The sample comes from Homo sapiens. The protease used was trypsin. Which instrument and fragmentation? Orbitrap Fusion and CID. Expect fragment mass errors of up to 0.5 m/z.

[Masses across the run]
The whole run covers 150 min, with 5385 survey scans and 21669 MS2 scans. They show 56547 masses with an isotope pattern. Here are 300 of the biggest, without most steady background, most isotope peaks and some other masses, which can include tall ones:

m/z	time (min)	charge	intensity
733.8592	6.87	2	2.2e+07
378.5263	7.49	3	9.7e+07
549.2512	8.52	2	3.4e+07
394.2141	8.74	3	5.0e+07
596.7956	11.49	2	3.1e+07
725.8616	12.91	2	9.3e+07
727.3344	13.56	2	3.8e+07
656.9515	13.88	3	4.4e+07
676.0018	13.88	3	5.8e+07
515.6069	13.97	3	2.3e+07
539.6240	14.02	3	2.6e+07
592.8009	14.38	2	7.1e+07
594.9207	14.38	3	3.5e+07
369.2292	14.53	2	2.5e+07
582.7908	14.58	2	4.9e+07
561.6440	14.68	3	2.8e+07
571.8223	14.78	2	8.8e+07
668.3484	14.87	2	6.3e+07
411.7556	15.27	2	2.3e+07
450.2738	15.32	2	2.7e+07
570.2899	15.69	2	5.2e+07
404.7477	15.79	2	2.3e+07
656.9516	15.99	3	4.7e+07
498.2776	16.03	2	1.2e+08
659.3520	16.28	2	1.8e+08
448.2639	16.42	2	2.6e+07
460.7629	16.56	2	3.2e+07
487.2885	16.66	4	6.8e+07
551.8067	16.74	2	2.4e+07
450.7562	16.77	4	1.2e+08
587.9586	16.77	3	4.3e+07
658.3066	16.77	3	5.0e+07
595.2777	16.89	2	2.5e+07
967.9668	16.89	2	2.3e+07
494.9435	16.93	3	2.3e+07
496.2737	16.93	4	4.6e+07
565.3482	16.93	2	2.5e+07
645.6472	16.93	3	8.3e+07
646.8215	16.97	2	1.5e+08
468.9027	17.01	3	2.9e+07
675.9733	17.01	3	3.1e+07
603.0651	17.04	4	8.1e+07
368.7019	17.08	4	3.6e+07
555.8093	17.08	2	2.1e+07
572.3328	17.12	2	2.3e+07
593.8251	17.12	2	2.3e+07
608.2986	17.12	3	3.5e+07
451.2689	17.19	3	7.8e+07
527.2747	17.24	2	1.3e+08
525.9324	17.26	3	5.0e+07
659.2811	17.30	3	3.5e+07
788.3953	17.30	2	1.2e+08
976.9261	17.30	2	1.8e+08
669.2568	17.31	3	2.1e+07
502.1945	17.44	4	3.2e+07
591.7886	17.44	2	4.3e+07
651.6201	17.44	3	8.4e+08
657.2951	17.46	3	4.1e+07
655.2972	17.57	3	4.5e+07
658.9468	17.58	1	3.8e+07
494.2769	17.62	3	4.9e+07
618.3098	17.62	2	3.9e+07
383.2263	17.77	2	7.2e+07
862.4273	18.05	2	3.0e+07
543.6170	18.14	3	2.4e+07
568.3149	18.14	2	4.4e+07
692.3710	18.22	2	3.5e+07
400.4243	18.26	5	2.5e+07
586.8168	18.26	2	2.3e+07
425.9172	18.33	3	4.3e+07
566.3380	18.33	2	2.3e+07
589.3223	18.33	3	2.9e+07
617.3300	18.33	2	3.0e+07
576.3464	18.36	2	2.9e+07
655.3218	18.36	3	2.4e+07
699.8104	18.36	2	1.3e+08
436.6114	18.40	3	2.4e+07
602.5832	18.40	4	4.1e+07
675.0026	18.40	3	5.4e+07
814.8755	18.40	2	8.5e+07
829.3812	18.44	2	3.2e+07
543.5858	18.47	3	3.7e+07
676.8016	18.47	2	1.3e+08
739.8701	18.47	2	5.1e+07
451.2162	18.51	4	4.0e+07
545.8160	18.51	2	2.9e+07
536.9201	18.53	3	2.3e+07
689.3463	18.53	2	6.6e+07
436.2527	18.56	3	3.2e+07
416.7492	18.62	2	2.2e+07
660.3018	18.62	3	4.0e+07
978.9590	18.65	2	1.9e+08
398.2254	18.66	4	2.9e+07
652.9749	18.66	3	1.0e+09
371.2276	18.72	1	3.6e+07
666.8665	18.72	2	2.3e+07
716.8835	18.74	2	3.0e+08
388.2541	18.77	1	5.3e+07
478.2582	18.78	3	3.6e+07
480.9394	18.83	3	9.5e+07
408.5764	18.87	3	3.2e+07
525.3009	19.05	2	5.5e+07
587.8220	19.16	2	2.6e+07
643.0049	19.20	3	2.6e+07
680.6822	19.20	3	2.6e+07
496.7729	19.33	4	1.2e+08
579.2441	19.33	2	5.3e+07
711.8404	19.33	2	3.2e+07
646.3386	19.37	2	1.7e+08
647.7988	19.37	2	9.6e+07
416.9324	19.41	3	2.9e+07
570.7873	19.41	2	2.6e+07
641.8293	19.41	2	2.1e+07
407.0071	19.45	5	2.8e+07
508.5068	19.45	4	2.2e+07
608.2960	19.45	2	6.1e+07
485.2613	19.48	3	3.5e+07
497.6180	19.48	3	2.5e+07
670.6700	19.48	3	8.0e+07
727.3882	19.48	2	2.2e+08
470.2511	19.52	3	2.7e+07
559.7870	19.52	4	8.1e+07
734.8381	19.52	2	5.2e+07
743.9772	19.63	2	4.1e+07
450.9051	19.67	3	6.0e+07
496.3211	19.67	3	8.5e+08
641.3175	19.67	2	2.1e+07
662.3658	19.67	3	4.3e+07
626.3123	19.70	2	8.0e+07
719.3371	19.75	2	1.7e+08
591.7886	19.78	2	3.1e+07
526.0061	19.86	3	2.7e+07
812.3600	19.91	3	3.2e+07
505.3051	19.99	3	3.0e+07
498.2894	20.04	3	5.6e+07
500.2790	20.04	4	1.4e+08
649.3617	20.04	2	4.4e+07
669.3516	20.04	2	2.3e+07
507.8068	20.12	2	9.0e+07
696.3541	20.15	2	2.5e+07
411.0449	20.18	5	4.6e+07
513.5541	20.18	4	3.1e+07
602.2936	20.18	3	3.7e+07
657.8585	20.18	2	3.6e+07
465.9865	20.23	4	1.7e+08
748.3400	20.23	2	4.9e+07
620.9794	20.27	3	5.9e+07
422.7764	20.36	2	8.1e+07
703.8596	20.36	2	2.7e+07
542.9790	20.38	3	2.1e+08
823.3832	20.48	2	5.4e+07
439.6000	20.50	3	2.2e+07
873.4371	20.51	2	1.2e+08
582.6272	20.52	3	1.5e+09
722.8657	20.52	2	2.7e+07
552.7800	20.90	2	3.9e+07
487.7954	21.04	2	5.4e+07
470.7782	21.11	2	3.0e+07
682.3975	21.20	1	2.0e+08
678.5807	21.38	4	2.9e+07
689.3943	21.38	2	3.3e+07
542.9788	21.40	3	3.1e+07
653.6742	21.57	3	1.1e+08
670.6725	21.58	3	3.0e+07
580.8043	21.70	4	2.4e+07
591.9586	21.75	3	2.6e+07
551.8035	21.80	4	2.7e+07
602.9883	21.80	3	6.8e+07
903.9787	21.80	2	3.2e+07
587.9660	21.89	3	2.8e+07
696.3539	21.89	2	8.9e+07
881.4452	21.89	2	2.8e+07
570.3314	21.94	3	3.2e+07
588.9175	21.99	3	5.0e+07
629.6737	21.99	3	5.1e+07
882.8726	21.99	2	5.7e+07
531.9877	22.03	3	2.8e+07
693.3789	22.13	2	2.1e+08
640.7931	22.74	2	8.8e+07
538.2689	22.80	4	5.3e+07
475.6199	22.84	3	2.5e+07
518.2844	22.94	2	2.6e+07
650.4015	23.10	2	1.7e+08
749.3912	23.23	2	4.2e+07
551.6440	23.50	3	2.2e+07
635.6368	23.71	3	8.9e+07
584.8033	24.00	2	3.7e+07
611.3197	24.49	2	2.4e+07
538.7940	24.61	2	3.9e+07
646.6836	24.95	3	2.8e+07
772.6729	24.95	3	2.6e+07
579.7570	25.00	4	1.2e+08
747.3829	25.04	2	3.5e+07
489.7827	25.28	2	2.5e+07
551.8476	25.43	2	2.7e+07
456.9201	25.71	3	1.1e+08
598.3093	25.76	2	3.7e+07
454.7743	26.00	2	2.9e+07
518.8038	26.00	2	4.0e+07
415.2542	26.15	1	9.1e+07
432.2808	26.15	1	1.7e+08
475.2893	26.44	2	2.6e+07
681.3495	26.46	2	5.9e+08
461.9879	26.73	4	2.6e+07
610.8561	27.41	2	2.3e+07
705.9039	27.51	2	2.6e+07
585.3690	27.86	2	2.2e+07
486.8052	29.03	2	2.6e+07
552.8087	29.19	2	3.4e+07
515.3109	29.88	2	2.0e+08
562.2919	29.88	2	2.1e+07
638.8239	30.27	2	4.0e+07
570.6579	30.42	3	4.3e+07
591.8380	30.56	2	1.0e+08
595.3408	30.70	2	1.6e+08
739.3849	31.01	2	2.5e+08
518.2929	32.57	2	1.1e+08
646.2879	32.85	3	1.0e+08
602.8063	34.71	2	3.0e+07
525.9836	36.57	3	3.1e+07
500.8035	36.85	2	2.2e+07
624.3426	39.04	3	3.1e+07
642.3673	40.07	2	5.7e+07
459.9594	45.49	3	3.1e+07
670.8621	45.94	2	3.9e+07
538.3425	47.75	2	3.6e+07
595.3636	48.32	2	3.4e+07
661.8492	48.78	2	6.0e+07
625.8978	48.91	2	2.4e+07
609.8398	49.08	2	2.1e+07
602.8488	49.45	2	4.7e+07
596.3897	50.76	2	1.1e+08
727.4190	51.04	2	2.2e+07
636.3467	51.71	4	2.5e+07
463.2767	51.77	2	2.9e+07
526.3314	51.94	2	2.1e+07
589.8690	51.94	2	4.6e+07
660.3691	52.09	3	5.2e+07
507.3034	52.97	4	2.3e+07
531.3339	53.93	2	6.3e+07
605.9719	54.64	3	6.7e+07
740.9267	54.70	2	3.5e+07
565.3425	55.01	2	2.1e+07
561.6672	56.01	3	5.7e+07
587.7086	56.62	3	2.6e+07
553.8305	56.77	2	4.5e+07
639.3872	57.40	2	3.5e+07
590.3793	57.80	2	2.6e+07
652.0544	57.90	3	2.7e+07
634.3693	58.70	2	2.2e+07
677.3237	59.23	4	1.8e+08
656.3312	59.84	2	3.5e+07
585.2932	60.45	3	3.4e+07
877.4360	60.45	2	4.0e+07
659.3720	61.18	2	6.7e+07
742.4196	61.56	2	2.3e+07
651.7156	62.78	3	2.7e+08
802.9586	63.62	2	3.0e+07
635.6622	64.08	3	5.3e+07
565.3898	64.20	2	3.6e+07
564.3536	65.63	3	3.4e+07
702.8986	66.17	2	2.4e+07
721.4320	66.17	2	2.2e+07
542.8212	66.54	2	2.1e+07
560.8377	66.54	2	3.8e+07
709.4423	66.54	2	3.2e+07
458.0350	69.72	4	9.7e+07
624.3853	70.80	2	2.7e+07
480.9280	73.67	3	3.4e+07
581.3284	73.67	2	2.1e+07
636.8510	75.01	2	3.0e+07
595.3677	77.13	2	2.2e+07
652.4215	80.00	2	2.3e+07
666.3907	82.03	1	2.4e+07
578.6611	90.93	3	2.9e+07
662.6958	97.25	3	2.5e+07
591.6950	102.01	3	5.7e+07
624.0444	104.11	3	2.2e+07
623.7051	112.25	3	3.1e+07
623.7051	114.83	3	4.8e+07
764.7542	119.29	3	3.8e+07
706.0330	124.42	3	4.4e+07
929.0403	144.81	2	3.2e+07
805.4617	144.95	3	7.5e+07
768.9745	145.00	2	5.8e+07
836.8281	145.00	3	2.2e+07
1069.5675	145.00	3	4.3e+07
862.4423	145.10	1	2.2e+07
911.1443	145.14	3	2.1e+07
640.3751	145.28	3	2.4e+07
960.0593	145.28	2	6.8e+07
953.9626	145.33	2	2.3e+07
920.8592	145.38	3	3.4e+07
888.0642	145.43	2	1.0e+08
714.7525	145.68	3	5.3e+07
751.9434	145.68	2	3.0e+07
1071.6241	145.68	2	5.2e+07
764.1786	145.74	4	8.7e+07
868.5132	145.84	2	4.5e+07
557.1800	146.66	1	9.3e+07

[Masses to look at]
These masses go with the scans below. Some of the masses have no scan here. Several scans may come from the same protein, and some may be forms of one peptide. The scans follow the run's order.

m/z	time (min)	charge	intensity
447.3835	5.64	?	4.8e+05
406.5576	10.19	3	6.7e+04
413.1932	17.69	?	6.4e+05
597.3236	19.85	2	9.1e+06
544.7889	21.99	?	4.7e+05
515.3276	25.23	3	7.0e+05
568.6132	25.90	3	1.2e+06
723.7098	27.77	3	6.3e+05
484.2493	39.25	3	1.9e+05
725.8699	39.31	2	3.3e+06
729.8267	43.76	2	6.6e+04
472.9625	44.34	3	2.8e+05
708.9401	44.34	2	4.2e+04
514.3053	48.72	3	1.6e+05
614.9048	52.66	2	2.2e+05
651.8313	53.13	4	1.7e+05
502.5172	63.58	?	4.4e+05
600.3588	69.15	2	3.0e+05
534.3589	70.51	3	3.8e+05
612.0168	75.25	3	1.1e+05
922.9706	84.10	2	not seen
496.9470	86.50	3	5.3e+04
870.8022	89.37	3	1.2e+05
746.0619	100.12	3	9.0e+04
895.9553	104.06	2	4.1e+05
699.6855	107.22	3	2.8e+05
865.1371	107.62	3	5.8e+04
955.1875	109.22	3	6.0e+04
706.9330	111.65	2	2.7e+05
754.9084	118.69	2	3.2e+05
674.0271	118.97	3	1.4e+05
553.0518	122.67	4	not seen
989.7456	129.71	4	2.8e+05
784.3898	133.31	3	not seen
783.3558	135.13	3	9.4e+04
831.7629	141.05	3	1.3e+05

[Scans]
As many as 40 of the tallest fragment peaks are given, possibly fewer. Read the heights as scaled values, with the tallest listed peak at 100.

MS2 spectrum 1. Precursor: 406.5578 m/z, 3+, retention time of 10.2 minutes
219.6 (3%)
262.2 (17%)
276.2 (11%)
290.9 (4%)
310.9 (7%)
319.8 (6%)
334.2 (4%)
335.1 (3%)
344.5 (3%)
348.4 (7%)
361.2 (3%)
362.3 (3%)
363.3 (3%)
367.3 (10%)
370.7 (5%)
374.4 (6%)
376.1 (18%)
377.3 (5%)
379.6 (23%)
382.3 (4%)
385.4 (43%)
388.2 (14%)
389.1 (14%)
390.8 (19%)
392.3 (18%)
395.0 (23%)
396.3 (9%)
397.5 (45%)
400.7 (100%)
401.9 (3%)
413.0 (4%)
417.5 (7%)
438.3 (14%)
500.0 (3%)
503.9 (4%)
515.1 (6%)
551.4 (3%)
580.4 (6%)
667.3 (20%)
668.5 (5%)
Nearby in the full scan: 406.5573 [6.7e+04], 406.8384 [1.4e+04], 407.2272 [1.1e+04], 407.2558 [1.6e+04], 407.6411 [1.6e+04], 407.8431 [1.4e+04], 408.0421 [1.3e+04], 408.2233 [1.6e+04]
Explained peaks:
  580.4 y4
  667.3 y5 +S
  334.2 y5^2
  390.8 y6^2 +L
  367.3 b1 +(+229.16)-H
  438.3 b2 +A
  219.6 b2^2
  551.4 b3 +L
  276.2 b3^2
  319.8 b4^2 +S
  392.3 b5-H2O^2
  400.7 precursor-H2O^3
  668.5 y5 isotope
Likeliest peptide: (+229.16)-HALSYNQR - 0.95
Protein: Structural maintenance of chromosomes protein 6 (SMC6, Q96SB8)

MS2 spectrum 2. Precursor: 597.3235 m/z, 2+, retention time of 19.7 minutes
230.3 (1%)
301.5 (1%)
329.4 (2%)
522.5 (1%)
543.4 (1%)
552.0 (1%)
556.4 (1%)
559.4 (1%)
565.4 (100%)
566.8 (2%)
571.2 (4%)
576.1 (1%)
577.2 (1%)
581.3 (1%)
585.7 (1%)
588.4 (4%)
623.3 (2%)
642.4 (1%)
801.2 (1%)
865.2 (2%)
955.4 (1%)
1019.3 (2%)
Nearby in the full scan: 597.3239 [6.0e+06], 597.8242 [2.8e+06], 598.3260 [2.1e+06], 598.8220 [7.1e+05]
Explained peaks:
  571.2 b3 +(+229.16)-VLE
  588.4 precursor-H2O^2
Likeliest peptide: (+229.16)-VLEAM(+15.99)TER - 0.90
Protein: Protein diaphanous homolog 1 (DIAPH1, O60610)

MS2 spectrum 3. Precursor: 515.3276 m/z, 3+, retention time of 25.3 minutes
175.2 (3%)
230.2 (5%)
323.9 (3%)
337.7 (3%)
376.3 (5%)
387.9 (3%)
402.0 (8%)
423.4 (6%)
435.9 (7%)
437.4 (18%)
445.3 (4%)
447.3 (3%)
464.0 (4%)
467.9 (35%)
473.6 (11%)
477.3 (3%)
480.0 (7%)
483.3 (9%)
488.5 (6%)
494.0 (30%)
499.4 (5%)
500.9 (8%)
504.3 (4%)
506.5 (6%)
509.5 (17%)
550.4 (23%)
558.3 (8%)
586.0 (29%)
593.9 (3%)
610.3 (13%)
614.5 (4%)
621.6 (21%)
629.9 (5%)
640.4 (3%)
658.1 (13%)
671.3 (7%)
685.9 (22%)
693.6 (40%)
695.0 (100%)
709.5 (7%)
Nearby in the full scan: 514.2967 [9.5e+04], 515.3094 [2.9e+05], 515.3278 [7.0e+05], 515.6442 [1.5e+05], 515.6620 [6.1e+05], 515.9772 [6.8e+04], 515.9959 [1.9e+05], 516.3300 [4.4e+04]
Explained peaks:
  175.2 y1 +R
  445.3 y4 +AAQ
  558.3 y5 +L
  671.3 y6 +I
  435.9 y8^2 +QA
  614.5 y9^2 +K(+229.16)
  402.0 b3^2 +(+229.16)-SK(+229.16)Q
  437.4 b4^2 +A
  494.0 b5^2 +I
  550.4 b6^2 +L
  586.0 b7^2 +A
  621.6 b8^2 +A
  685.9 b9^2 +Q
  509.5 precursor-H2O^3
Likeliest peptide: (+229.16)-SK(+229.16)QAILAAQR - 0.99
Protein: Endothelial differentiation-related factor 1 (EDF1, O60869)

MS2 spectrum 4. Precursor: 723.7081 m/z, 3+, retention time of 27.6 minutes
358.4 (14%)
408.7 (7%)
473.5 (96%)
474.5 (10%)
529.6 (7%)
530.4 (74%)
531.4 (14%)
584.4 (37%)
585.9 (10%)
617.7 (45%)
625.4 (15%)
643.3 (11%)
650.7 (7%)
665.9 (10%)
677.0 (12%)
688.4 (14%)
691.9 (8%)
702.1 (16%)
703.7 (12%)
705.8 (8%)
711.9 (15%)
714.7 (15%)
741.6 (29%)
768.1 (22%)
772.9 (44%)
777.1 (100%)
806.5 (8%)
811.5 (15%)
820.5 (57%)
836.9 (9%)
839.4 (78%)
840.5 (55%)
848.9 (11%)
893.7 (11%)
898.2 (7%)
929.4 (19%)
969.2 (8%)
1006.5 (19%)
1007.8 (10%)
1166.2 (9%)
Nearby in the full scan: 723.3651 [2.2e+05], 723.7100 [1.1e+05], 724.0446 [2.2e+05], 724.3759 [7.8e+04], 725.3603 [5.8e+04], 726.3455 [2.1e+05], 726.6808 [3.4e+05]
Explained peaks:
  473.5 y2 +PK(+229.16)
  530.4 y3 +G
  688.4 y5 +AS
  665.9 y11^2
  584.4 b3 +(+229.16)-QPE
  839.4 b6 +PSA
  677.0 b11^2
  741.6 b12^2 +E
  777.1 b13^2 +A
  820.5 b14^2 +S
  768.1 b13-H2O^2
  358.4 b1 or y1-H2O
  617.7 y10^2 or y4
  811.5 b14-H2O^2 or a6
  848.9 b15^2 or y15-H2O^2
  474.5 y2 isotope
  531.4 y3 isotope
Likeliest peptide: (+229.16)-QPEPSAPTEGEEASGPK(+229.16) - 0.99
Protein: Paralemmin-3 (PALM3, A6NDB9)

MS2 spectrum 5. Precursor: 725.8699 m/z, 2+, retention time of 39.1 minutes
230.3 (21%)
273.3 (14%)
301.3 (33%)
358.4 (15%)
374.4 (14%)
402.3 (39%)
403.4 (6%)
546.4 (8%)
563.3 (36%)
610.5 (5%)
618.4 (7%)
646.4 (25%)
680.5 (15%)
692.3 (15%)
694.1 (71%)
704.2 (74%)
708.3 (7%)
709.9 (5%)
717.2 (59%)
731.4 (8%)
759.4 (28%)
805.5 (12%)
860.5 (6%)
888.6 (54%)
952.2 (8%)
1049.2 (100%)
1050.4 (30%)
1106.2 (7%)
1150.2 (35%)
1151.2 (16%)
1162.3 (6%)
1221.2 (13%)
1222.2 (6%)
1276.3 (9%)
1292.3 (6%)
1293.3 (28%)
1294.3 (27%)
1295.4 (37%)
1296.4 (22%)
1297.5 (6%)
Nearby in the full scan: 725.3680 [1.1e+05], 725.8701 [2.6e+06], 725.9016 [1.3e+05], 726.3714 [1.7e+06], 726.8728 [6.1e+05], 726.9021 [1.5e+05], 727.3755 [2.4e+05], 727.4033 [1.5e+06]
Explained peaks:
  563.3 y5
  692.3 y6 +E
  805.5 y7 +I
  952.2 y8 +F
  1049.2 y9 +P
  301.3 b1 +(+229.16)-A
  402.3 b2 +T
  646.4 b4 +PF
  759.4 b5 +I
  888.6 b6 +E
  546.4 y5-NH3
  273.3 a1
  374.4 a2
  618.4 a4
  731.4 a5
  860.5 a6
  717.2 precursor-H2O^2
  1050.4 y9 isotope
Likeliest peptide: (+229.16)-ATPFIEC(+57.02)NGGR - 0.99
Protein: Collagen alpha-2(IV) chain (COL4A2, P08572)

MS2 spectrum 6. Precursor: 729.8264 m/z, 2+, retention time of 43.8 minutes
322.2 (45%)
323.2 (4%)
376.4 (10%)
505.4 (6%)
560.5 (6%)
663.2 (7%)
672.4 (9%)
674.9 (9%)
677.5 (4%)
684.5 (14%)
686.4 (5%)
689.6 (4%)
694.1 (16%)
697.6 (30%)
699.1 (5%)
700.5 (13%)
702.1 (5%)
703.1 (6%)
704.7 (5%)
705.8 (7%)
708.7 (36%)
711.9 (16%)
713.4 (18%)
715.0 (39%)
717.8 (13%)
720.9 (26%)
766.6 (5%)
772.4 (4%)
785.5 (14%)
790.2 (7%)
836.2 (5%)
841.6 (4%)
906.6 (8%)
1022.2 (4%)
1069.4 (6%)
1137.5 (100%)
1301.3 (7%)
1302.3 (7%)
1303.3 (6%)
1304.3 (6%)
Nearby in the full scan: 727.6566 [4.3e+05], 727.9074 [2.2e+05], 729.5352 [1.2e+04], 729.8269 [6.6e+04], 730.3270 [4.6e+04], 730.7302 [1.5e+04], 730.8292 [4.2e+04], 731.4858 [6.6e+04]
Explained peaks:
  322.2 y2 +FR
  1069.4 y8
  836.2 b5
  1137.5 b7 +WD
  720.9 precursor-H2O^2
Likeliest peptide: (+229.16)-C(+57.02)TAC(+57.02)NWDFR - 0.95
Protein: Zinc finger protein 423 (ZNF423, Q2M1K9)

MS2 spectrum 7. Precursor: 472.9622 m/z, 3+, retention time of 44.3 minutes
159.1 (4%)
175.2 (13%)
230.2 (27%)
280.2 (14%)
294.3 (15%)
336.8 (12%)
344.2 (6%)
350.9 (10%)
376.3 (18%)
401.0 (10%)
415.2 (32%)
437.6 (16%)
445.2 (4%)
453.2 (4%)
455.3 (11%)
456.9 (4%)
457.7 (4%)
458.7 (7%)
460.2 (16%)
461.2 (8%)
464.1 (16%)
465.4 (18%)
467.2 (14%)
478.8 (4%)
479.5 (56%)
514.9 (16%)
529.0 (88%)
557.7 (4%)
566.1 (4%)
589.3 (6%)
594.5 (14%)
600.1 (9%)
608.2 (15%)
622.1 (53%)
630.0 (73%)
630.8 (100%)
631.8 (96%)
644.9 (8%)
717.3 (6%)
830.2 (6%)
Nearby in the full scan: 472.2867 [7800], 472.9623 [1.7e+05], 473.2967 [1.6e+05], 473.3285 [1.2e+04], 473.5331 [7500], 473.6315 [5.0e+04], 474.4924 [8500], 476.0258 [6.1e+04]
Explained peaks:
  175.2 y1 +R
  460.2 y3 +VW
  589.3 y4 +E
  717.3 y5 +Q
  294.3 b1^2 +(+229.16)-K(+229.16)
  479.5 b4^2 +IQE
  529.0 b5^2 +V
  622.1 b6^2 +W
  344.2 y2-NH3
  350.9 b2^2 or y5-NH3^2
  467.2 precursor-H2O^3
  159.1 imm W
Likeliest peptide: (+229.16)-K(+229.16)IQEVWR - 0.99
Protein: 3-phosphoinositide-dependent protein kinase 1 (PDPK1, O15530)

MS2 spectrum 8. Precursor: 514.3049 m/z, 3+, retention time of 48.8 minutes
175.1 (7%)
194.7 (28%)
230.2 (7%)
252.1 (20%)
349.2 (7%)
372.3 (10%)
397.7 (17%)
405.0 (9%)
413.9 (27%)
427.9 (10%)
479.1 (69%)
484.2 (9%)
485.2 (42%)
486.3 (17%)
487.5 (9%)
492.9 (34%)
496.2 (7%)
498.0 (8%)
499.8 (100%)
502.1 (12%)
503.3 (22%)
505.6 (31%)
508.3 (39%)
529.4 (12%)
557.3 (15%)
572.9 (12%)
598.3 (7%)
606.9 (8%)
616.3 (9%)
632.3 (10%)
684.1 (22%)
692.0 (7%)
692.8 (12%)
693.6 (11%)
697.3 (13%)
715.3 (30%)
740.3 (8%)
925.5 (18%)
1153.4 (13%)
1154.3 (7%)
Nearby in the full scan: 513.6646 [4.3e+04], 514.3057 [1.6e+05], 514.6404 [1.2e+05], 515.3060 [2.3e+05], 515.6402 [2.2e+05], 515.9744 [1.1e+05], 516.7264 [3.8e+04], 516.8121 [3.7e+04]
Explained peaks:
  175.1 y1 +R
  194.7 y3^2 +GR
  503.3 y4 +D
  252.1 y4^2
  616.3 y5 +I
  413.9 y7^2 +PL
  492.9 y9^2 +GT
  606.9 y11^2 +VE
  715.3 b5
  925.5 b7 +PL
  1153.4 b9 +ID
  684.1 b11^2 +GR
  485.2 y4-H2O
  697.3 b5-H2O
  397.7 b6-H2O^2
  529.4 a3
  405.0 y11^3 or y7-H2O^2
  484.2 y9-NH3^2 or y9-H2O^2
  557.3 b3 or y10^2
  508.3 precursor-H2O^3
  486.3 y4-H2O isotope
  1154.3 b9 isotope
Likeliest peptide: (+229.16)-VVEGTPLIDGRR - 0.99
Protein: Delta(14)-sterol reductase LBR (LBR, Q14739)

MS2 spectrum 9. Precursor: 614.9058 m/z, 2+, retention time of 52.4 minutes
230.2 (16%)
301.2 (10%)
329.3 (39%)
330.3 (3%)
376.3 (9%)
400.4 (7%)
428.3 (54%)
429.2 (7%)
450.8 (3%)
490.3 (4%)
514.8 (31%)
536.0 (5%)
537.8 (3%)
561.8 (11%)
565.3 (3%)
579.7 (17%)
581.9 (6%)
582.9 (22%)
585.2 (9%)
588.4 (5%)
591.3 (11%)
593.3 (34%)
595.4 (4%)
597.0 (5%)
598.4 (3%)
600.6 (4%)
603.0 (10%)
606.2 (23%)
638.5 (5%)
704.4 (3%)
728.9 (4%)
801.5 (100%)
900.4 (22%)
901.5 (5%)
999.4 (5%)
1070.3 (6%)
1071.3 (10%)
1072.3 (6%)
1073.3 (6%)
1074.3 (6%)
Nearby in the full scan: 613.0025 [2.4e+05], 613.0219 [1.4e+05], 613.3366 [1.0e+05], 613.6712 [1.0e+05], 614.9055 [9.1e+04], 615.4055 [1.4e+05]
Explained peaks:
  376.3 y1 +K(+229.16)
  490.3 y2 +N
  591.3 y3 +T
  704.4 y4 +I
  801.5 y5 +P
  450.8 y6^2 +V
  329.3 b1 +(+229.16)-V
  428.3 b2 +V
  638.5 b4 +PI
  301.2 a1
  400.4 a2
  606.2 precursor-H2O^2
  429.2 b2 isotope
Likeliest peptide: (+229.16)-VVPITNK(+229.16) - 0.99
Protein: BTB/POZ domain-containing protein KCTD3 (KCTD3, Q9Y597)

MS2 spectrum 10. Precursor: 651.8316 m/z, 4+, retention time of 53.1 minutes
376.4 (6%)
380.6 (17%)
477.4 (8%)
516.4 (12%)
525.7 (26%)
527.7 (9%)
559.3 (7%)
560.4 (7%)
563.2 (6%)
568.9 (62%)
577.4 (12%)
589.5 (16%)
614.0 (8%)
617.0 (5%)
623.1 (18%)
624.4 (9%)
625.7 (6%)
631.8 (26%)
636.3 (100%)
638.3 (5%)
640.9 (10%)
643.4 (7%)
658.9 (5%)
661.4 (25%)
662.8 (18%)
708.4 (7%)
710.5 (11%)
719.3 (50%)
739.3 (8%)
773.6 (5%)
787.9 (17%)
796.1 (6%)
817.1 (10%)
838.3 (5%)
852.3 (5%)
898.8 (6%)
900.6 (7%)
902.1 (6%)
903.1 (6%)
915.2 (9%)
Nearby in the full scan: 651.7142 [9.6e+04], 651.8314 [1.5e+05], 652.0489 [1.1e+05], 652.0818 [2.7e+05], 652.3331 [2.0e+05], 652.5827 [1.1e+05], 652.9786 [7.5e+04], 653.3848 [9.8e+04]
Explained peaks:
  376.4 y1 +K(+229.16)
  477.4 y2 +T
  624.4 y3 +M(+15.99)
  739.3 y4 +D
  516.4 y6^2 +EY
  380.6 b3^2 +(+229.16)-K(+229.16)GD
  662.8 b7^2
  719.3 b8^2 +L
  787.9 b9^2 +H
  525.7 b9^3
  852.3 b10^2 +E
  623.1 b11^3 +Y
Likeliest peptide: (+229.16)-K(+229.16)GDQC(+57.02)EFLHEYDM(+15.99)TK(+229.16) - 0.99
Protein: Cleavage and polyadenylation specificity factor subunit 4 (CPSF4, O95639)

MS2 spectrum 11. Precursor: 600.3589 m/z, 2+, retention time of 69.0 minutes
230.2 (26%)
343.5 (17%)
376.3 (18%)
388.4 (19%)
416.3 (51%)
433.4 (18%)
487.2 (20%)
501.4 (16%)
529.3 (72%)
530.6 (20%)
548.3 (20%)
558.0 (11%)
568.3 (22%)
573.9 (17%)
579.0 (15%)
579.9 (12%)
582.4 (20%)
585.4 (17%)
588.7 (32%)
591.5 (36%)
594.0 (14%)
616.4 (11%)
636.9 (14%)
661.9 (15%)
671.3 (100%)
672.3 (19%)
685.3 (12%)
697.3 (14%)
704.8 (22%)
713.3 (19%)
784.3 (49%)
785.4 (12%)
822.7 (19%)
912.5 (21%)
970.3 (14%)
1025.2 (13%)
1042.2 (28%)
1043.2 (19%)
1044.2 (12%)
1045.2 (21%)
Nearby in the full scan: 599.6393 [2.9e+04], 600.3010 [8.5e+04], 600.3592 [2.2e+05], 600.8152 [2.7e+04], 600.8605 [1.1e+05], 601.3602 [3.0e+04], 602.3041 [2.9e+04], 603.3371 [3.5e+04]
Explained peaks:
  671.3 y6
  529.3 b2 +(+229.16)-WI
  697.3 b4 +PA
  912.5 b6 +SQ
  501.4 a2
  416.3 y3 or b1
  784.3 y7 or b5
  591.5 precursor-H2O^2
  672.3 y6 isotope
Likeliest peptide: (+229.16)-WIPASQLR - 0.75
Protein: Cysteine-rich protein 2-binding protein (KAT14, Q9H8E8), if the peptide is right

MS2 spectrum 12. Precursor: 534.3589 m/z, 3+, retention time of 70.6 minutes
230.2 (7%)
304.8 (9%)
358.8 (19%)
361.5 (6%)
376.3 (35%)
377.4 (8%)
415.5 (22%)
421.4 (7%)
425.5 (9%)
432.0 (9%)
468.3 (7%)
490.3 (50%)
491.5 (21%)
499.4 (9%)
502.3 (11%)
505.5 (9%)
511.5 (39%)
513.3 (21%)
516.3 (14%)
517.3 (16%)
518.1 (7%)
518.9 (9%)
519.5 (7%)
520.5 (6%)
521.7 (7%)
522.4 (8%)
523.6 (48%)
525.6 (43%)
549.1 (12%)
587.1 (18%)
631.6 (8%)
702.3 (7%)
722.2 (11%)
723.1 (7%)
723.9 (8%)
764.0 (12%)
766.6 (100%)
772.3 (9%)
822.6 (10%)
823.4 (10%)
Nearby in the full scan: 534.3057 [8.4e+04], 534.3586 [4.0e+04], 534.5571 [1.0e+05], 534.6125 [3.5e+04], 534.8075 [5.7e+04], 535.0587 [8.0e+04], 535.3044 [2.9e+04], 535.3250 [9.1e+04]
Explained peaks: none
Likeliest peptide: none found

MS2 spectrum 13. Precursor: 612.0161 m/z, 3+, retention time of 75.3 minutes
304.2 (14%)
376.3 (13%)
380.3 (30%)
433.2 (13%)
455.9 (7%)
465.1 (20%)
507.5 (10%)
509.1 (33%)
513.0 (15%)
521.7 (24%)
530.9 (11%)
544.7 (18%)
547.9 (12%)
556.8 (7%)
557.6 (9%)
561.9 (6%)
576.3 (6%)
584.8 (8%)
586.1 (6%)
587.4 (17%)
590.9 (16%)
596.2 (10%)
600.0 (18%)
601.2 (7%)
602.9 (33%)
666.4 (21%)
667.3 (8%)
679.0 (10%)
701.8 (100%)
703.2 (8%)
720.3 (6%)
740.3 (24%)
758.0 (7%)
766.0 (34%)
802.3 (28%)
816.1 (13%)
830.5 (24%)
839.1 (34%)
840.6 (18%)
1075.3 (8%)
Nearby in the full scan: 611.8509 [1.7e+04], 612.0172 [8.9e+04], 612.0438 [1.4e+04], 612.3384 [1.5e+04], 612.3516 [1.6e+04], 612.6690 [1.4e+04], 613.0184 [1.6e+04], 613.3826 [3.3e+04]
Explained peaks:
  304.2 y2 +ER
  433.2 y3 +E
  596.2 y10^2
  380.3 b3^2 +(+229.16)-GK(+229.16)D
  530.9 b6^2 +IST
  701.8 b9^2 +ILD
  766.0 b10^2 +E
  830.5 b11^2 +E
Likeliest peptide: (+229.16)-GK(+229.16)DISTILDEER - 0.99
Protein: Remodeling and spacing factor 1 (RSF1, Q96T23)

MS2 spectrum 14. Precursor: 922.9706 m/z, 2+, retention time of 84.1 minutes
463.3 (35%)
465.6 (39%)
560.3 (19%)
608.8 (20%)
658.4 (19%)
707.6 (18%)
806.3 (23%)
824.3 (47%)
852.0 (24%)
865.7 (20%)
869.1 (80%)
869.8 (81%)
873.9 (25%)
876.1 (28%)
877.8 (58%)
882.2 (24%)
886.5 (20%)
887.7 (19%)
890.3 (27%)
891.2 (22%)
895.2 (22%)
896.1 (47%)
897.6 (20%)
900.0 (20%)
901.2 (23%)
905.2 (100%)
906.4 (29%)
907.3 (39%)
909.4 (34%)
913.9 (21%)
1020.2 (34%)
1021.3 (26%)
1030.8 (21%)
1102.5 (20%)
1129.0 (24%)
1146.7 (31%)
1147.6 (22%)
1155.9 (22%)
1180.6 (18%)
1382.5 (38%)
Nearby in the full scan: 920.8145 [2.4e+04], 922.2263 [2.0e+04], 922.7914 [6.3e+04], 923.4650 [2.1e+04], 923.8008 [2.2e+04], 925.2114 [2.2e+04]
Explained peaks:
  463.3 y2 +SK(+229.16)
  824.3 y5 +VFD
  1382.5 b9
  560.3 y3-H2O
  806.3 y5-H2O
  1102.5 b7-H2O
  913.9 precursor-H2O^2
Likeliest peptide: (+229.16)-C(+57.02)TLC(+57.02)QEVFDSK(+229.16) - 0.60
Protein: Zinc finger protein 423 (ZNF423, Q2M1K9) (or a close relative), if the peptide is right

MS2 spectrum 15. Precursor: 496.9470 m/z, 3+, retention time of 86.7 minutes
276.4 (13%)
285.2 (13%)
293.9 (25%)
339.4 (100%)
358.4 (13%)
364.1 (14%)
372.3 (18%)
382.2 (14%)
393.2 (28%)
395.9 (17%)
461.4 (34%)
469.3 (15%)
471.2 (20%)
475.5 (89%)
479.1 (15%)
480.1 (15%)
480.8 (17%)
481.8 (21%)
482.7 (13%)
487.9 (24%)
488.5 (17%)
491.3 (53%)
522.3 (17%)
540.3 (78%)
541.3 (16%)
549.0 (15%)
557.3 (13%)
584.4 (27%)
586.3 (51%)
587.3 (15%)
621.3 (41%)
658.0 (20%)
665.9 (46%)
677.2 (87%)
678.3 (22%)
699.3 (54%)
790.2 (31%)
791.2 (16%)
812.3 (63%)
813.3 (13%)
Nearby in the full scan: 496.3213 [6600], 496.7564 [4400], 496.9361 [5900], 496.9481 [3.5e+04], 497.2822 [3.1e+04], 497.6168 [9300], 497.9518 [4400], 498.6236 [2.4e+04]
Explained peaks:
  393.2 y3 +AFR
  540.3 y4 +F
  677.2 y5 +H
  339.4 y5^2
  790.2 y6 +L
  395.9 y6^2
  586.3 b3 +(+229.16)-NNQ
  699.3 b4 +L
  812.3 b5 +L
  475.5 b6^2 +H
  549.0 b7^2 +F
  584.4 b8^2 +A
  658.0 b9^2 +F
  522.3 y4-H2O
  541.3 y4 isotope
  587.3 b3 isotope
  678.3 y5 isotope
  791.2 y6 isotope
  813.3 b5 isotope
Likeliest peptide: (+229.16)-NNQLLHFAFR - 0.99
Protein: Protein rogdi homolog (ROGDI, Q9GZN7)

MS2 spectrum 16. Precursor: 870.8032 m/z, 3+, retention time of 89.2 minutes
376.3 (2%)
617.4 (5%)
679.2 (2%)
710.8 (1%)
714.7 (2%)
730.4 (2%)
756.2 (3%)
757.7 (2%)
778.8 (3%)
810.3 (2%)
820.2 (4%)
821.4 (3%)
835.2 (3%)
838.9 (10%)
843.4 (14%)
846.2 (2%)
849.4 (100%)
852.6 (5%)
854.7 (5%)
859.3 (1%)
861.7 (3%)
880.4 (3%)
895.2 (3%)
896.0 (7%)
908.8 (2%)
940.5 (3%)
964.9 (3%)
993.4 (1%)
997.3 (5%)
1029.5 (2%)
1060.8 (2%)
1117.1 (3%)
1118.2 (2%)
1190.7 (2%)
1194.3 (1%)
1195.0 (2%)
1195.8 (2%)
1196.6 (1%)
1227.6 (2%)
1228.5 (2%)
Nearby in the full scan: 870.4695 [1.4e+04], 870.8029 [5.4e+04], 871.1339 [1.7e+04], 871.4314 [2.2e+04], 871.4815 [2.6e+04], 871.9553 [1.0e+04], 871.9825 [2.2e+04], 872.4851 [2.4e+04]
Explained peaks:
  617.4 y4
  861.7 y6 +MI
  838.9 y11^2
  1117.1 y16^2
  820.2 b5
  940.5 b12^2
  997.3 b13^2 +I
  843.4 y6-H2O
Likeliest peptide: (+229.16)-M(+15.99)AEQDNK(+229.16)EAQEMIGALK(+229.16) via the M+1 peak - 0.99
Protein: Cytospin-A (SPECC1L, Q69YQ0)

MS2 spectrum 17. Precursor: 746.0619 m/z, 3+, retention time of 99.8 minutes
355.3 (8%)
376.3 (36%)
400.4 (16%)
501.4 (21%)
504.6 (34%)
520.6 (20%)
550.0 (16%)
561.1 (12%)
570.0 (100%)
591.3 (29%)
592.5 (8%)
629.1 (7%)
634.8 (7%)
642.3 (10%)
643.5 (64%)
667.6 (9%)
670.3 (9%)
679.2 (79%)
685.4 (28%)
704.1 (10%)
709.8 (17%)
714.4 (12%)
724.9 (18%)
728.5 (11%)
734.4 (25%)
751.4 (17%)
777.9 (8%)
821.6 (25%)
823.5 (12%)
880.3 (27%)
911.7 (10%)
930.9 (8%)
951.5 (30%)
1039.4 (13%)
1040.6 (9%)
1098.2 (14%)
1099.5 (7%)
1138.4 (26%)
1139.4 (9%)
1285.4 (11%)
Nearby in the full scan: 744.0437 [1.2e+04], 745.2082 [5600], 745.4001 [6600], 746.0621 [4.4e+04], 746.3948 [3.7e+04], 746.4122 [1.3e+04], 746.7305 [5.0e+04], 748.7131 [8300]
Explained peaks:
  376.3 y1 +K(+229.16)
  504.6 y2 +Q
  591.3 y3 +S
  751.4 y4 +C(+57.02)
  880.3 y5 +E
  951.5 y6 +A
  550.0 y7^2 +F
  400.4 b2 +(+229.16)-AV
  501.4 b3 +T
  685.4 b5 +PS
  911.7 b7 +PE
  1039.4 b8 +Q
  520.6 b8^2
  570.0 b9^2 +V
  643.5 b10^2 +F
  679.2 b11^2 +A
  823.5 b13^2 +EC(+57.02)
  930.9 b15^2 +SQ
  734.4 y4-NH3 or b12-H2O^2
  592.5 y3 isotope
Likeliest peptide: (+229.16)-AVTPSPEQVFAEC(+57.02)SQK(+229.16) - 0.99
Protein: Zinc finger ZZ-type and EF-hand domain-containing protein 1 (ZZEF1, O43149)

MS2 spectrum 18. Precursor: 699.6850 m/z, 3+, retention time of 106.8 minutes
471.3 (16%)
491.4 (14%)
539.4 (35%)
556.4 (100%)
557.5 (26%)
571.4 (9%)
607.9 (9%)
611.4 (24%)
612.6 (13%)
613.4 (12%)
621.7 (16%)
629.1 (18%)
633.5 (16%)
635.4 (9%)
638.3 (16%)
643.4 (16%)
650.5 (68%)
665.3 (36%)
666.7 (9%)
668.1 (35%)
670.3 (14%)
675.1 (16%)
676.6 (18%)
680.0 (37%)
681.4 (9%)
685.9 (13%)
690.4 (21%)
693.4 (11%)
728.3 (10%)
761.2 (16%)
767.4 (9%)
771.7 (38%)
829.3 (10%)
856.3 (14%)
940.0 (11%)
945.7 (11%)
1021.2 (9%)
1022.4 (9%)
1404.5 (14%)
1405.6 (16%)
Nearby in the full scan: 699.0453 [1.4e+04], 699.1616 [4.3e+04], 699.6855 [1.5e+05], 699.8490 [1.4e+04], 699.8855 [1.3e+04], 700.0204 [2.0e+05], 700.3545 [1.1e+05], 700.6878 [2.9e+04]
Explained peaks:
  556.4 y6
  693.4 y7 +H
  856.3 y8 +Y
  611.4 b3 +(+229.16)-SFF
  621.7 b9^2
  1404.5 b10 +Y
  771.7 b11^2 +H
  670.3 a4
  767.4 a5
  557.5 y6 isotope
  1405.6 b10 isotope
Likeliest peptide: (+229.16)-SFFSPPEGYYHPLGGGR - 0.90
Protein: Protein argonaute-1 (AGO1, Q9UL18) (or a close relative)

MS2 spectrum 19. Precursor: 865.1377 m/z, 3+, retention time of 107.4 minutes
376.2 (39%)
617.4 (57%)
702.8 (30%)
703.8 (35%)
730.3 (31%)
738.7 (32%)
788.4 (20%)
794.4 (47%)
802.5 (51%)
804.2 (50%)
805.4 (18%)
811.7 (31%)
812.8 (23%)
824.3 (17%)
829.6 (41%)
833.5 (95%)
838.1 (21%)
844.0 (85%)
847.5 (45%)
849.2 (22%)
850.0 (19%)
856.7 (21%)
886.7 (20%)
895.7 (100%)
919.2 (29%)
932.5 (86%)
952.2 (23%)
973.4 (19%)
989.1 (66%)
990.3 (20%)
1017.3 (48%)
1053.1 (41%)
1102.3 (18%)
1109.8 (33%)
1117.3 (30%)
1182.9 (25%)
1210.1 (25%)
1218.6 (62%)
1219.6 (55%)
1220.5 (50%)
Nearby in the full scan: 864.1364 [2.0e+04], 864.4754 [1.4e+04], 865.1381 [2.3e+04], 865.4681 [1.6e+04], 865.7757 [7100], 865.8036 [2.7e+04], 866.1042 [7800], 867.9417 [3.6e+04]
Explained peaks:
  376.2 y1 +K(+229.16)
  617.4 y4 +GAL
  730.3 y5 +I
  895.7 y12^2
  1117.3 y16^2
  804.2 b5
  702.8 b8^2 +NK(+229.16)E
  738.7 b9^2 +A
  802.5 b10^2 +Q
  932.5 b12^2 +EM
  989.1 b13^2 +I
  1053.1 b15^2 +GA
  1109.8 b16^2 +L
  973.4 y7-NH3
  886.7 y12-H2O^2
  1017.3 y14^2 or b14^2
  805.4 b5 isotope
Likeliest peptide: (+229.16)-MAEQDNK(+229.16)EAQEMIGALK(+229.16) - 0.99
Protein: Cytospin-A (SPECC1L, Q69YQ0)

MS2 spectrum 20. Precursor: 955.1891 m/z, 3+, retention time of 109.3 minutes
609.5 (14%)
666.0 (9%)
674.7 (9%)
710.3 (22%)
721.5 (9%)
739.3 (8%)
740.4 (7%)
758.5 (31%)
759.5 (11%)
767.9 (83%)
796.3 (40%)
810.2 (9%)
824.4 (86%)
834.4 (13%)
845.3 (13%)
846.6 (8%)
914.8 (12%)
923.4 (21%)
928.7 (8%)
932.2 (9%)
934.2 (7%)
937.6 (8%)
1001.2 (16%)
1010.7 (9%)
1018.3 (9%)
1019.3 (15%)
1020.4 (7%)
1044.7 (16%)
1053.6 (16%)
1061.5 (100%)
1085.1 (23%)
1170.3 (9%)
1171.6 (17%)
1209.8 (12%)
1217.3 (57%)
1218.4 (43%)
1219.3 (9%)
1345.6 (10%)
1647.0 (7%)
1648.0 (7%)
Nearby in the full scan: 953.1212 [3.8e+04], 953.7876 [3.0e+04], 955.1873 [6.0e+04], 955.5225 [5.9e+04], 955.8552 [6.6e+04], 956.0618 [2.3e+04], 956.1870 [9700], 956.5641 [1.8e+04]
Explained peaks:
  845.3 y8
  932.2 y9 +S
  1019.3 y10 +S
  1217.3 y12 +PT
  609.5 y12^2
  666.0 y13^2 +L
  721.5 b4
  834.4 b5 +L
  1018.3 b7 +LA
  674.7 b10^2 +SQN
  710.3 b11^2 +A
  767.9 b12^2 +D
  1647.0 b13 +L
  824.4 b13^2
  1053.6 b18^2
  1209.8 b21^2 +PSQ
  1345.6 b24^2 +GTL
  923.4 y18^2 or b15^2
  1020.4 y10 isotope
  1218.4 y12 isotope
  1648.0 b13 isotope
Likeliest peptide: (+229.16)-HQILLLASQNADLPTSSSPSQGTLR - 0.99
Protein: Sal-like protein 1 (SALL1, Q9NSC2)

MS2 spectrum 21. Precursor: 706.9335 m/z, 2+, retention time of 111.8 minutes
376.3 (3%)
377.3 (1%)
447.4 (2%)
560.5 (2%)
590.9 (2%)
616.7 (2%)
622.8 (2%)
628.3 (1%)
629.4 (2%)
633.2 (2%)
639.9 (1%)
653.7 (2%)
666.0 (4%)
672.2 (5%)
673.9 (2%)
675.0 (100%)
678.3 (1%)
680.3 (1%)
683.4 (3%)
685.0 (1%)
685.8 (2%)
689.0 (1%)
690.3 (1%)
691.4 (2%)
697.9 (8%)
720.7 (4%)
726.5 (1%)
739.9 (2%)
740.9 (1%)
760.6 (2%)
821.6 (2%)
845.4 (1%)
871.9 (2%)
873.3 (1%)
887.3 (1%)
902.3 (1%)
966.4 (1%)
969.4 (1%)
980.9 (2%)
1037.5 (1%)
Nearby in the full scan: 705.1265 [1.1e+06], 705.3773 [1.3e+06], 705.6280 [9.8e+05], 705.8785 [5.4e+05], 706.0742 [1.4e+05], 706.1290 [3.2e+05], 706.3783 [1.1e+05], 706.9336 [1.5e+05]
Explained peaks:
  376.3 y1 +K(+229.16)
  447.4 y2 +A
  760.6 y5 +SLI
  697.9 precursor-H2O^2
Likeliest peptide: (+229.16)-M(+15.99)YLSLIAK(+229.16) - 0.90
Protein: Plakophilin-2 (PKP2, Q99959)

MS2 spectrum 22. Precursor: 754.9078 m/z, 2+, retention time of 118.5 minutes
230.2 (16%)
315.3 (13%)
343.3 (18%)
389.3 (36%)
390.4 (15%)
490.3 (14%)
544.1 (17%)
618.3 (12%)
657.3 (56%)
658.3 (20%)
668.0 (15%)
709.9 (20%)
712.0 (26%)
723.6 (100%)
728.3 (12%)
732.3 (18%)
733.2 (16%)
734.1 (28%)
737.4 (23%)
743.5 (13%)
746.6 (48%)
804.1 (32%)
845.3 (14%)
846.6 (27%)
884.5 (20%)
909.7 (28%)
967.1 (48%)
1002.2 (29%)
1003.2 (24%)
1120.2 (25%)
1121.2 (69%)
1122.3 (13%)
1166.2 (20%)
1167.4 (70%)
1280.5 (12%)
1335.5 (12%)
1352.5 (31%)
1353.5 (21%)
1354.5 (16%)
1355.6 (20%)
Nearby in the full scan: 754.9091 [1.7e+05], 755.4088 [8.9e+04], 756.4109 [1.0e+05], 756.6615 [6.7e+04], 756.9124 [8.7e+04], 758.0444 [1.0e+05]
Explained peaks:
  1166.2 y9
  343.3 b1 +(+229.16)-I
  490.3 b2 +F
  618.3 b3 +Q
  732.3 b4 +N
  845.3 b5 +L
  315.3 a1
  389.3 y3 or y6^2
Likeliest peptide: (+229.16)-IFQNLC(+57.02)DITR - 0.99
Protein: Fanconi anemia group I protein (FANCI, Q9NVI1)

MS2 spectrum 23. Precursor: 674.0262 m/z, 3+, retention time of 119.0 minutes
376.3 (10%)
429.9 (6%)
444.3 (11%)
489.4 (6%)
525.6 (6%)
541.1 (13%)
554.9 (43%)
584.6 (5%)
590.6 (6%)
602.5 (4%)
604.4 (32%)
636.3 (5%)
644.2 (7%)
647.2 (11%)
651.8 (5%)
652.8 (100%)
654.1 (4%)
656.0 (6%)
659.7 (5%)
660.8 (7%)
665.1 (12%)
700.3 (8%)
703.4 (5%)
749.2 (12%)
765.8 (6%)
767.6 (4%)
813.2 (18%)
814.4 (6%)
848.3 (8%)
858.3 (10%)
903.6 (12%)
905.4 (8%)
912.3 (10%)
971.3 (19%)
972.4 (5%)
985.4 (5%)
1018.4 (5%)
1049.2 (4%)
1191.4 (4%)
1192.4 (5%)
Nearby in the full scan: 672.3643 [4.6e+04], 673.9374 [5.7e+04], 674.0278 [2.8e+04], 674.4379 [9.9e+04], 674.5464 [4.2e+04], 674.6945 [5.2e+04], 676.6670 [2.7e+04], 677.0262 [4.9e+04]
Explained peaks:
  700.3 y5
  813.2 y6 +I
  912.3 y7 +V
  858.3 b5
  971.3 b6 +L
  604.4 b8^2 +HV
  660.8 b9^2 +I
  652.8 y10-H2O^2
  651.8 b9-H2O^2
  554.9 b7^2 or y13^3
  814.4 y6 isotope
  972.4 b6 isotope
Likeliest peptide: (+229.16)-QLLNC(+57.02)LHVITM(+15.99)YNR - 0.90
Protein: Glycogen phosphorylase, liver form (PYGL, P06737)

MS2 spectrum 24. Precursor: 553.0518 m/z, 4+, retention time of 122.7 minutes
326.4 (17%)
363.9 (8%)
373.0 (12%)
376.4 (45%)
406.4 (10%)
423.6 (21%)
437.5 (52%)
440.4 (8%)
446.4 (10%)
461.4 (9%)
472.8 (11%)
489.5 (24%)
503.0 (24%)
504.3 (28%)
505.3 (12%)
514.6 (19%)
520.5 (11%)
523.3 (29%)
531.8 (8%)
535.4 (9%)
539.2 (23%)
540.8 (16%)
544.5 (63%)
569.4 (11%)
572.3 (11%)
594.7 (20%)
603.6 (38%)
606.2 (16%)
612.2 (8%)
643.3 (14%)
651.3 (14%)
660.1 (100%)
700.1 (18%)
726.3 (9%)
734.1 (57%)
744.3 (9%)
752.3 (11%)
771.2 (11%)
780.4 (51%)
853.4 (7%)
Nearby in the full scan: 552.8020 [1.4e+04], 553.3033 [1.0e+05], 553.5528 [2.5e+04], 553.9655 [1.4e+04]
Explained peaks:
  376.4 y1 +K(+229.16)
  504.3 y2 +Q
  651.3 y3 +F
  326.4 y3^2
  603.6 y7^2
  660.1 y8^2 +I
  440.4 y8^3
  489.5 y9^3 +F
  572.3 b4
  643.3 b5 +A
  744.3 b6 +T
  446.4 b7^2 +F
  503.0 b8^2 +I
  700.1 b11^2 +QHE
  780.4 b12^2 +C(+57.02)
  853.4 b13^2 +F
  726.3 b6-H2O
  437.5 b7-H2O^2
  505.3 y2 isotope
Likeliest peptide: (+229.16)-ISAAATFIQHEC(+57.02)FQK(+229.16) - 0.99
Protein: Plakophilin-2 (PKP2, Q99959)

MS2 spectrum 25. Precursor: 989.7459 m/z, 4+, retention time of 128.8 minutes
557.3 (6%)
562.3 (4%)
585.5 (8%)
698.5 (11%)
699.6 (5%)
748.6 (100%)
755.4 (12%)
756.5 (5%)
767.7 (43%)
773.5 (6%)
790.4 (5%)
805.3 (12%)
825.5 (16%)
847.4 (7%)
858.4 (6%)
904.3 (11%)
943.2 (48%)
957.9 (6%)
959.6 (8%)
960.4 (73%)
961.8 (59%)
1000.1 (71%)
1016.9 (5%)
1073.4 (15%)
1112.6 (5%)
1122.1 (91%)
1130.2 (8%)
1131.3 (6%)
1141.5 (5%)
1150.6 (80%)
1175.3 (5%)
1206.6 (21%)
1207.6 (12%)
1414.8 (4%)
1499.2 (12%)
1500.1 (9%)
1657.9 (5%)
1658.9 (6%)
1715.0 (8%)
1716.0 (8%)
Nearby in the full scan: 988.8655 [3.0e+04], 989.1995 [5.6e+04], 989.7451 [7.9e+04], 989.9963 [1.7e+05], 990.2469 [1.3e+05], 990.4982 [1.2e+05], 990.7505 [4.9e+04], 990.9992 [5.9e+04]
Explained peaks:
  1016.9 y17^2
  1206.6 y21^2
  961.8 y26^3
  1499.2 y27^2 +P(+15.99)
  790.4 b6
  960.4 b8 +GL
  1073.4 b9 +P(+15.99)
  1130.2 b10 +G
  1657.9 b15
  1715.0 b16 +G
  904.3 y14^2 or y24-H2O^3
  1131.3 b10 isotope
  1658.9 b15 isotope
  1716.0 b16 isotope
Likeliest peptide: (+229.16)-GFP(+15.99)GDAGLP(+15.99)GPP(+15.99)GFLGPP(+15.99)GPAGTP(+15.99)GQIDC(+57.02)DTDVK(+229.16)R - 0.25
Protein: Collagen alpha-2(IV) chain (COL4A2, P08572), if the peptide is right

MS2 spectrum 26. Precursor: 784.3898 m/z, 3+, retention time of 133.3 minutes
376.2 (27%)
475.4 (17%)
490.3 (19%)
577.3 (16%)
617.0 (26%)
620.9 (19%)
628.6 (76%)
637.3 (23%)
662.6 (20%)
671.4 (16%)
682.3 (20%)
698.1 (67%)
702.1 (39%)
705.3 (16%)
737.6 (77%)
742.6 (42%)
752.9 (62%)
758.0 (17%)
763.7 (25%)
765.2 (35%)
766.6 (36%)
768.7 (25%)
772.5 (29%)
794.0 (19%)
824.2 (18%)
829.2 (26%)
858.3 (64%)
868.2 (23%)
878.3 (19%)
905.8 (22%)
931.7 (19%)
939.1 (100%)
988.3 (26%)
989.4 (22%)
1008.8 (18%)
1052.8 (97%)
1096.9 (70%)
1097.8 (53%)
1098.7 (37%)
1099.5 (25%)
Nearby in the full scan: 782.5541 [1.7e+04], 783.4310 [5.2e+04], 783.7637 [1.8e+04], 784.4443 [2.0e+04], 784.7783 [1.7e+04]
Explained peaks:
  577.3 y4
  705.3 y5 +Q
  868.2 y6 +Y
  939.1 y7 +A
  829.2 b7
  620.9 b12^2
  671.4 b13^2 +T
  742.6 b15^2 +AA
  824.2 b16^2 +Y
  1008.8 b19^2 +QEL
Likeliest peptide: (+229.16)-LSGLGGDPGADATAAYQELC(+57.02)R - 0.90
Protein: Receptor-type tyrosine-protein phosphatase N2 (PTPRN2, Q92932)

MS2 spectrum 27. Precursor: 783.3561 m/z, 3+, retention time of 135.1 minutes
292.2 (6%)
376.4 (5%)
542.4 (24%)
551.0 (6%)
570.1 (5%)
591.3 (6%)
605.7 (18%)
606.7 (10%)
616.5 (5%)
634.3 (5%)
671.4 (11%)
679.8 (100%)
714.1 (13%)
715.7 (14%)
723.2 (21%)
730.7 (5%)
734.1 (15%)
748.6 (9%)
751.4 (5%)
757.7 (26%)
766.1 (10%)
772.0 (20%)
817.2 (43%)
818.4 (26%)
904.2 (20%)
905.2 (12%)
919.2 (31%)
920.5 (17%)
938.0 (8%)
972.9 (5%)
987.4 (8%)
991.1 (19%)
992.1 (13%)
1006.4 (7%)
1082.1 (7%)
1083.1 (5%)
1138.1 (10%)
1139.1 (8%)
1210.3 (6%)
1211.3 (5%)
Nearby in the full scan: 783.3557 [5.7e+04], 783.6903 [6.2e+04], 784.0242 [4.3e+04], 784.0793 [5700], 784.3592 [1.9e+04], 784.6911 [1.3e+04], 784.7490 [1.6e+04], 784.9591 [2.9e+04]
Explained peaks:
  591.3 y4
  817.2 y6 +PE
  904.2 y7 +S
  991.1 y8 +S
  1138.1 y9 +F
  570.1 y9^2
  715.7 y11^2 +YQ
  938.0 y15^2
  734.1 b4
  919.2 b6 +GQ
  1082.1 b7 +Y
  1210.3 b8 +Q
  605.7 b8^2
  723.2 b10^2 +FS
  766.1 b11^2 +S
  757.7 b11-H2O^2 or b11-NH3^2
  905.2 y7 isotope
  992.1 y8 isotope
  1083.1 b7 isotope
  1139.1 y9 isotope
  1211.3 b8 isotope
Likeliest peptide: (+229.16)-MIMEGQYQFSSPEWDDR - 0.99
Protein: Phosphorylase b kinase gamma catalytic chain, liver/testis isoform (PHKG2, P15735)

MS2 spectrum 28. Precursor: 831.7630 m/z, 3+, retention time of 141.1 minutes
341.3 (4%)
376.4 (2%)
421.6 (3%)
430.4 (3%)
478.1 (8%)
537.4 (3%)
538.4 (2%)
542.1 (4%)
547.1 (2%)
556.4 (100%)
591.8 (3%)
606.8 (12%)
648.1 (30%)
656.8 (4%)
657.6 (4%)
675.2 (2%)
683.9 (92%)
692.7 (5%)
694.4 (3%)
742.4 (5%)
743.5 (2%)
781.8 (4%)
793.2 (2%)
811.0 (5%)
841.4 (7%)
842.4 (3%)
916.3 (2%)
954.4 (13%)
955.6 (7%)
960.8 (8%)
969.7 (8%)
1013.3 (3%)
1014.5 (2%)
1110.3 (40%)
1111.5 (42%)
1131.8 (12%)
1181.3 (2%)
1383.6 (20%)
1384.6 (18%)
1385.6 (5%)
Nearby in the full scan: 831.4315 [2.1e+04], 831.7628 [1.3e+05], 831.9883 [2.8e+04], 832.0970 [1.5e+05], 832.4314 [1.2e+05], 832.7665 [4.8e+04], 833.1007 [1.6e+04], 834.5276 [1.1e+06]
Explained peaks:
  556.4 y5
  742.4 y6 +W
  916.3 y8 +SS
  1013.3 y9 +P
  1110.3 y10 +P
  430.4 b2 +(+229.16)-EA
  841.4 b5 +PWQ
  954.4 b6 +I
  606.8 b8^2 +QE
  1383.6 b10 +TA
  969.7 b15^2
  1131.8 b18^2 +PQV
  960.8 b15-H2O^2 or b15-NH3^2
  743.5 y6 isotope
  842.4 b5 isotope
  1384.6 b10 isotope
Likeliest peptide: (+229.16)-EAPWQIQETAPPSSWPQVGR - 0.90
Protein: Multidrug resistance-associated protein 1 (ABCC1, P33527)

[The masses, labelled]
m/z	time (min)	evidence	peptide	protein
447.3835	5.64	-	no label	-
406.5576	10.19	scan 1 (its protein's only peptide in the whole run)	(+229.16)-HALSYNQR	SMC6 (rests on one peptide)
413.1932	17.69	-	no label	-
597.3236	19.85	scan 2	(+229.16)-VLEAM(+15.99)TER	DIAPH1
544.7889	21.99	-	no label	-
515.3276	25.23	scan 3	(+229.16)-SK(+229.16)QAILAAQR	EDF1
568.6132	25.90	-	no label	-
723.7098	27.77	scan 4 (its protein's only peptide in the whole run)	(+229.16)-QPEPSAPTEGEEASGPK(+229.16)	PALM3 (rests on one peptide)
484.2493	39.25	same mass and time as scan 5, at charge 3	(+229.16)-ATPFIEC(+57.02)NGGR	COL4A2
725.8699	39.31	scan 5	(+229.16)-ATPFIEC(+57.02)NGGR	COL4A2
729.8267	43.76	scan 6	(+229.16)-C(+57.02)TAC(+57.02)NWDFR	ZNF423
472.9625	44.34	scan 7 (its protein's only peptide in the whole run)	(+229.16)-K(+229.16)IQEVWR	PDPK1 (rests on one peptide)
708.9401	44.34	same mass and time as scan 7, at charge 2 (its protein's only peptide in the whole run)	(+229.16)-K(+229.16)IQEVWR	PDPK1 (rests on one peptide)
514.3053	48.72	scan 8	(+229.16)-VVEGTPLIDGRR	LBR
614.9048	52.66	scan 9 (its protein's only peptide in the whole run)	(+229.16)-VVPITNK(+229.16)	KCTD3 (rests on one peptide)
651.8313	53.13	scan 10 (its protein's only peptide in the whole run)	(+229.16)-K(+229.16)GDQC(+57.02)EFLHEYDM(+15.99)TK(+229.16)	CPSF4 (rests on one peptide)
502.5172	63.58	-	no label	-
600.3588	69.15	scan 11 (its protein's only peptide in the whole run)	(+229.16)-WIPASQLR (uncertain)	KAT14, if the peptide is right (rests on one peptide)
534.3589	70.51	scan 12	no label	-
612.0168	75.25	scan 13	(+229.16)-GK(+229.16)DISTILDEER	RSF1
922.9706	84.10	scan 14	(+229.16)-C(+57.02)TLC(+57.02)QEVFDSK(+229.16) (uncertain)	ZNF423 (or a close relative), if the peptide is right
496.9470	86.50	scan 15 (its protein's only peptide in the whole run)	(+229.16)-NNQLLHFAFR	ROGDI (rests on one peptide)
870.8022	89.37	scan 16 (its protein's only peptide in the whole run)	(+229.16)-M(+15.99)AEQDNK(+229.16)EAQEMIGALK(+229.16) via the M+1 peak	SPECC1L (rests on one peptide)
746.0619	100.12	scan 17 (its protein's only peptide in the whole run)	(+229.16)-AVTPSPEQVFAEC(+57.02)SQK(+229.16)	ZZEF1 (rests on one peptide)
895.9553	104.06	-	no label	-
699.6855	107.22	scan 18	(+229.16)-SFFSPPEGYYHPLGGGR	AGO1 (or a close relative)
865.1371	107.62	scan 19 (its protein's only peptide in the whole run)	(+229.16)-MAEQDNK(+229.16)EAQEMIGALK(+229.16)	SPECC1L (rests on one peptide)
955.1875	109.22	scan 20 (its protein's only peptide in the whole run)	(+229.16)-HQILLLASQNADLPTSSSPSQGTLR	SALL1 (rests on one peptide)
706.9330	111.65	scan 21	(+229.16)-M(+15.99)YLSLIAK(+229.16)	PKP2
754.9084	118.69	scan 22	(+229.16)-IFQNLC(+57.02)DITR	FANCI
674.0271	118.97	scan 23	(+229.16)-QLLNC(+57.02)LHVITM(+15.99)YNR	PYGL
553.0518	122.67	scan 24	(+229.16)-ISAAATFIQHEC(+57.02)FQK(+229.16)	PKP2
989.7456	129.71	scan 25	(+229.16)-GFP(+15.99)GDAGLP(+15.99)GPP(+15.99)GFLGPP(+15.99)GPAGTP(+15.99)GQIDC(+57.02)DTDVK(+229.16)R (only a guess)	COL4A2, if the peptide is right
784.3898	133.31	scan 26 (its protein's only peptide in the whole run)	(+229.16)-LSGLGGDPGADATAAYQELC(+57.02)R	PTPRN2 (rests on one peptide)
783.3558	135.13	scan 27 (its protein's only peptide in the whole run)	(+229.16)-MIMEGQYQFSSPEWDDR	PHKG2 (rests on one peptide)
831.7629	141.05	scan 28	(+229.16)-EAPWQIQETAPPSSWPQVGR	ABCC1

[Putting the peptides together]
- Scans 21 and 24: 2 peptides of Plakophilin-2 (PKP2, Q99959). These scans cover residues 370-384 and 685-692 of its 881 residues.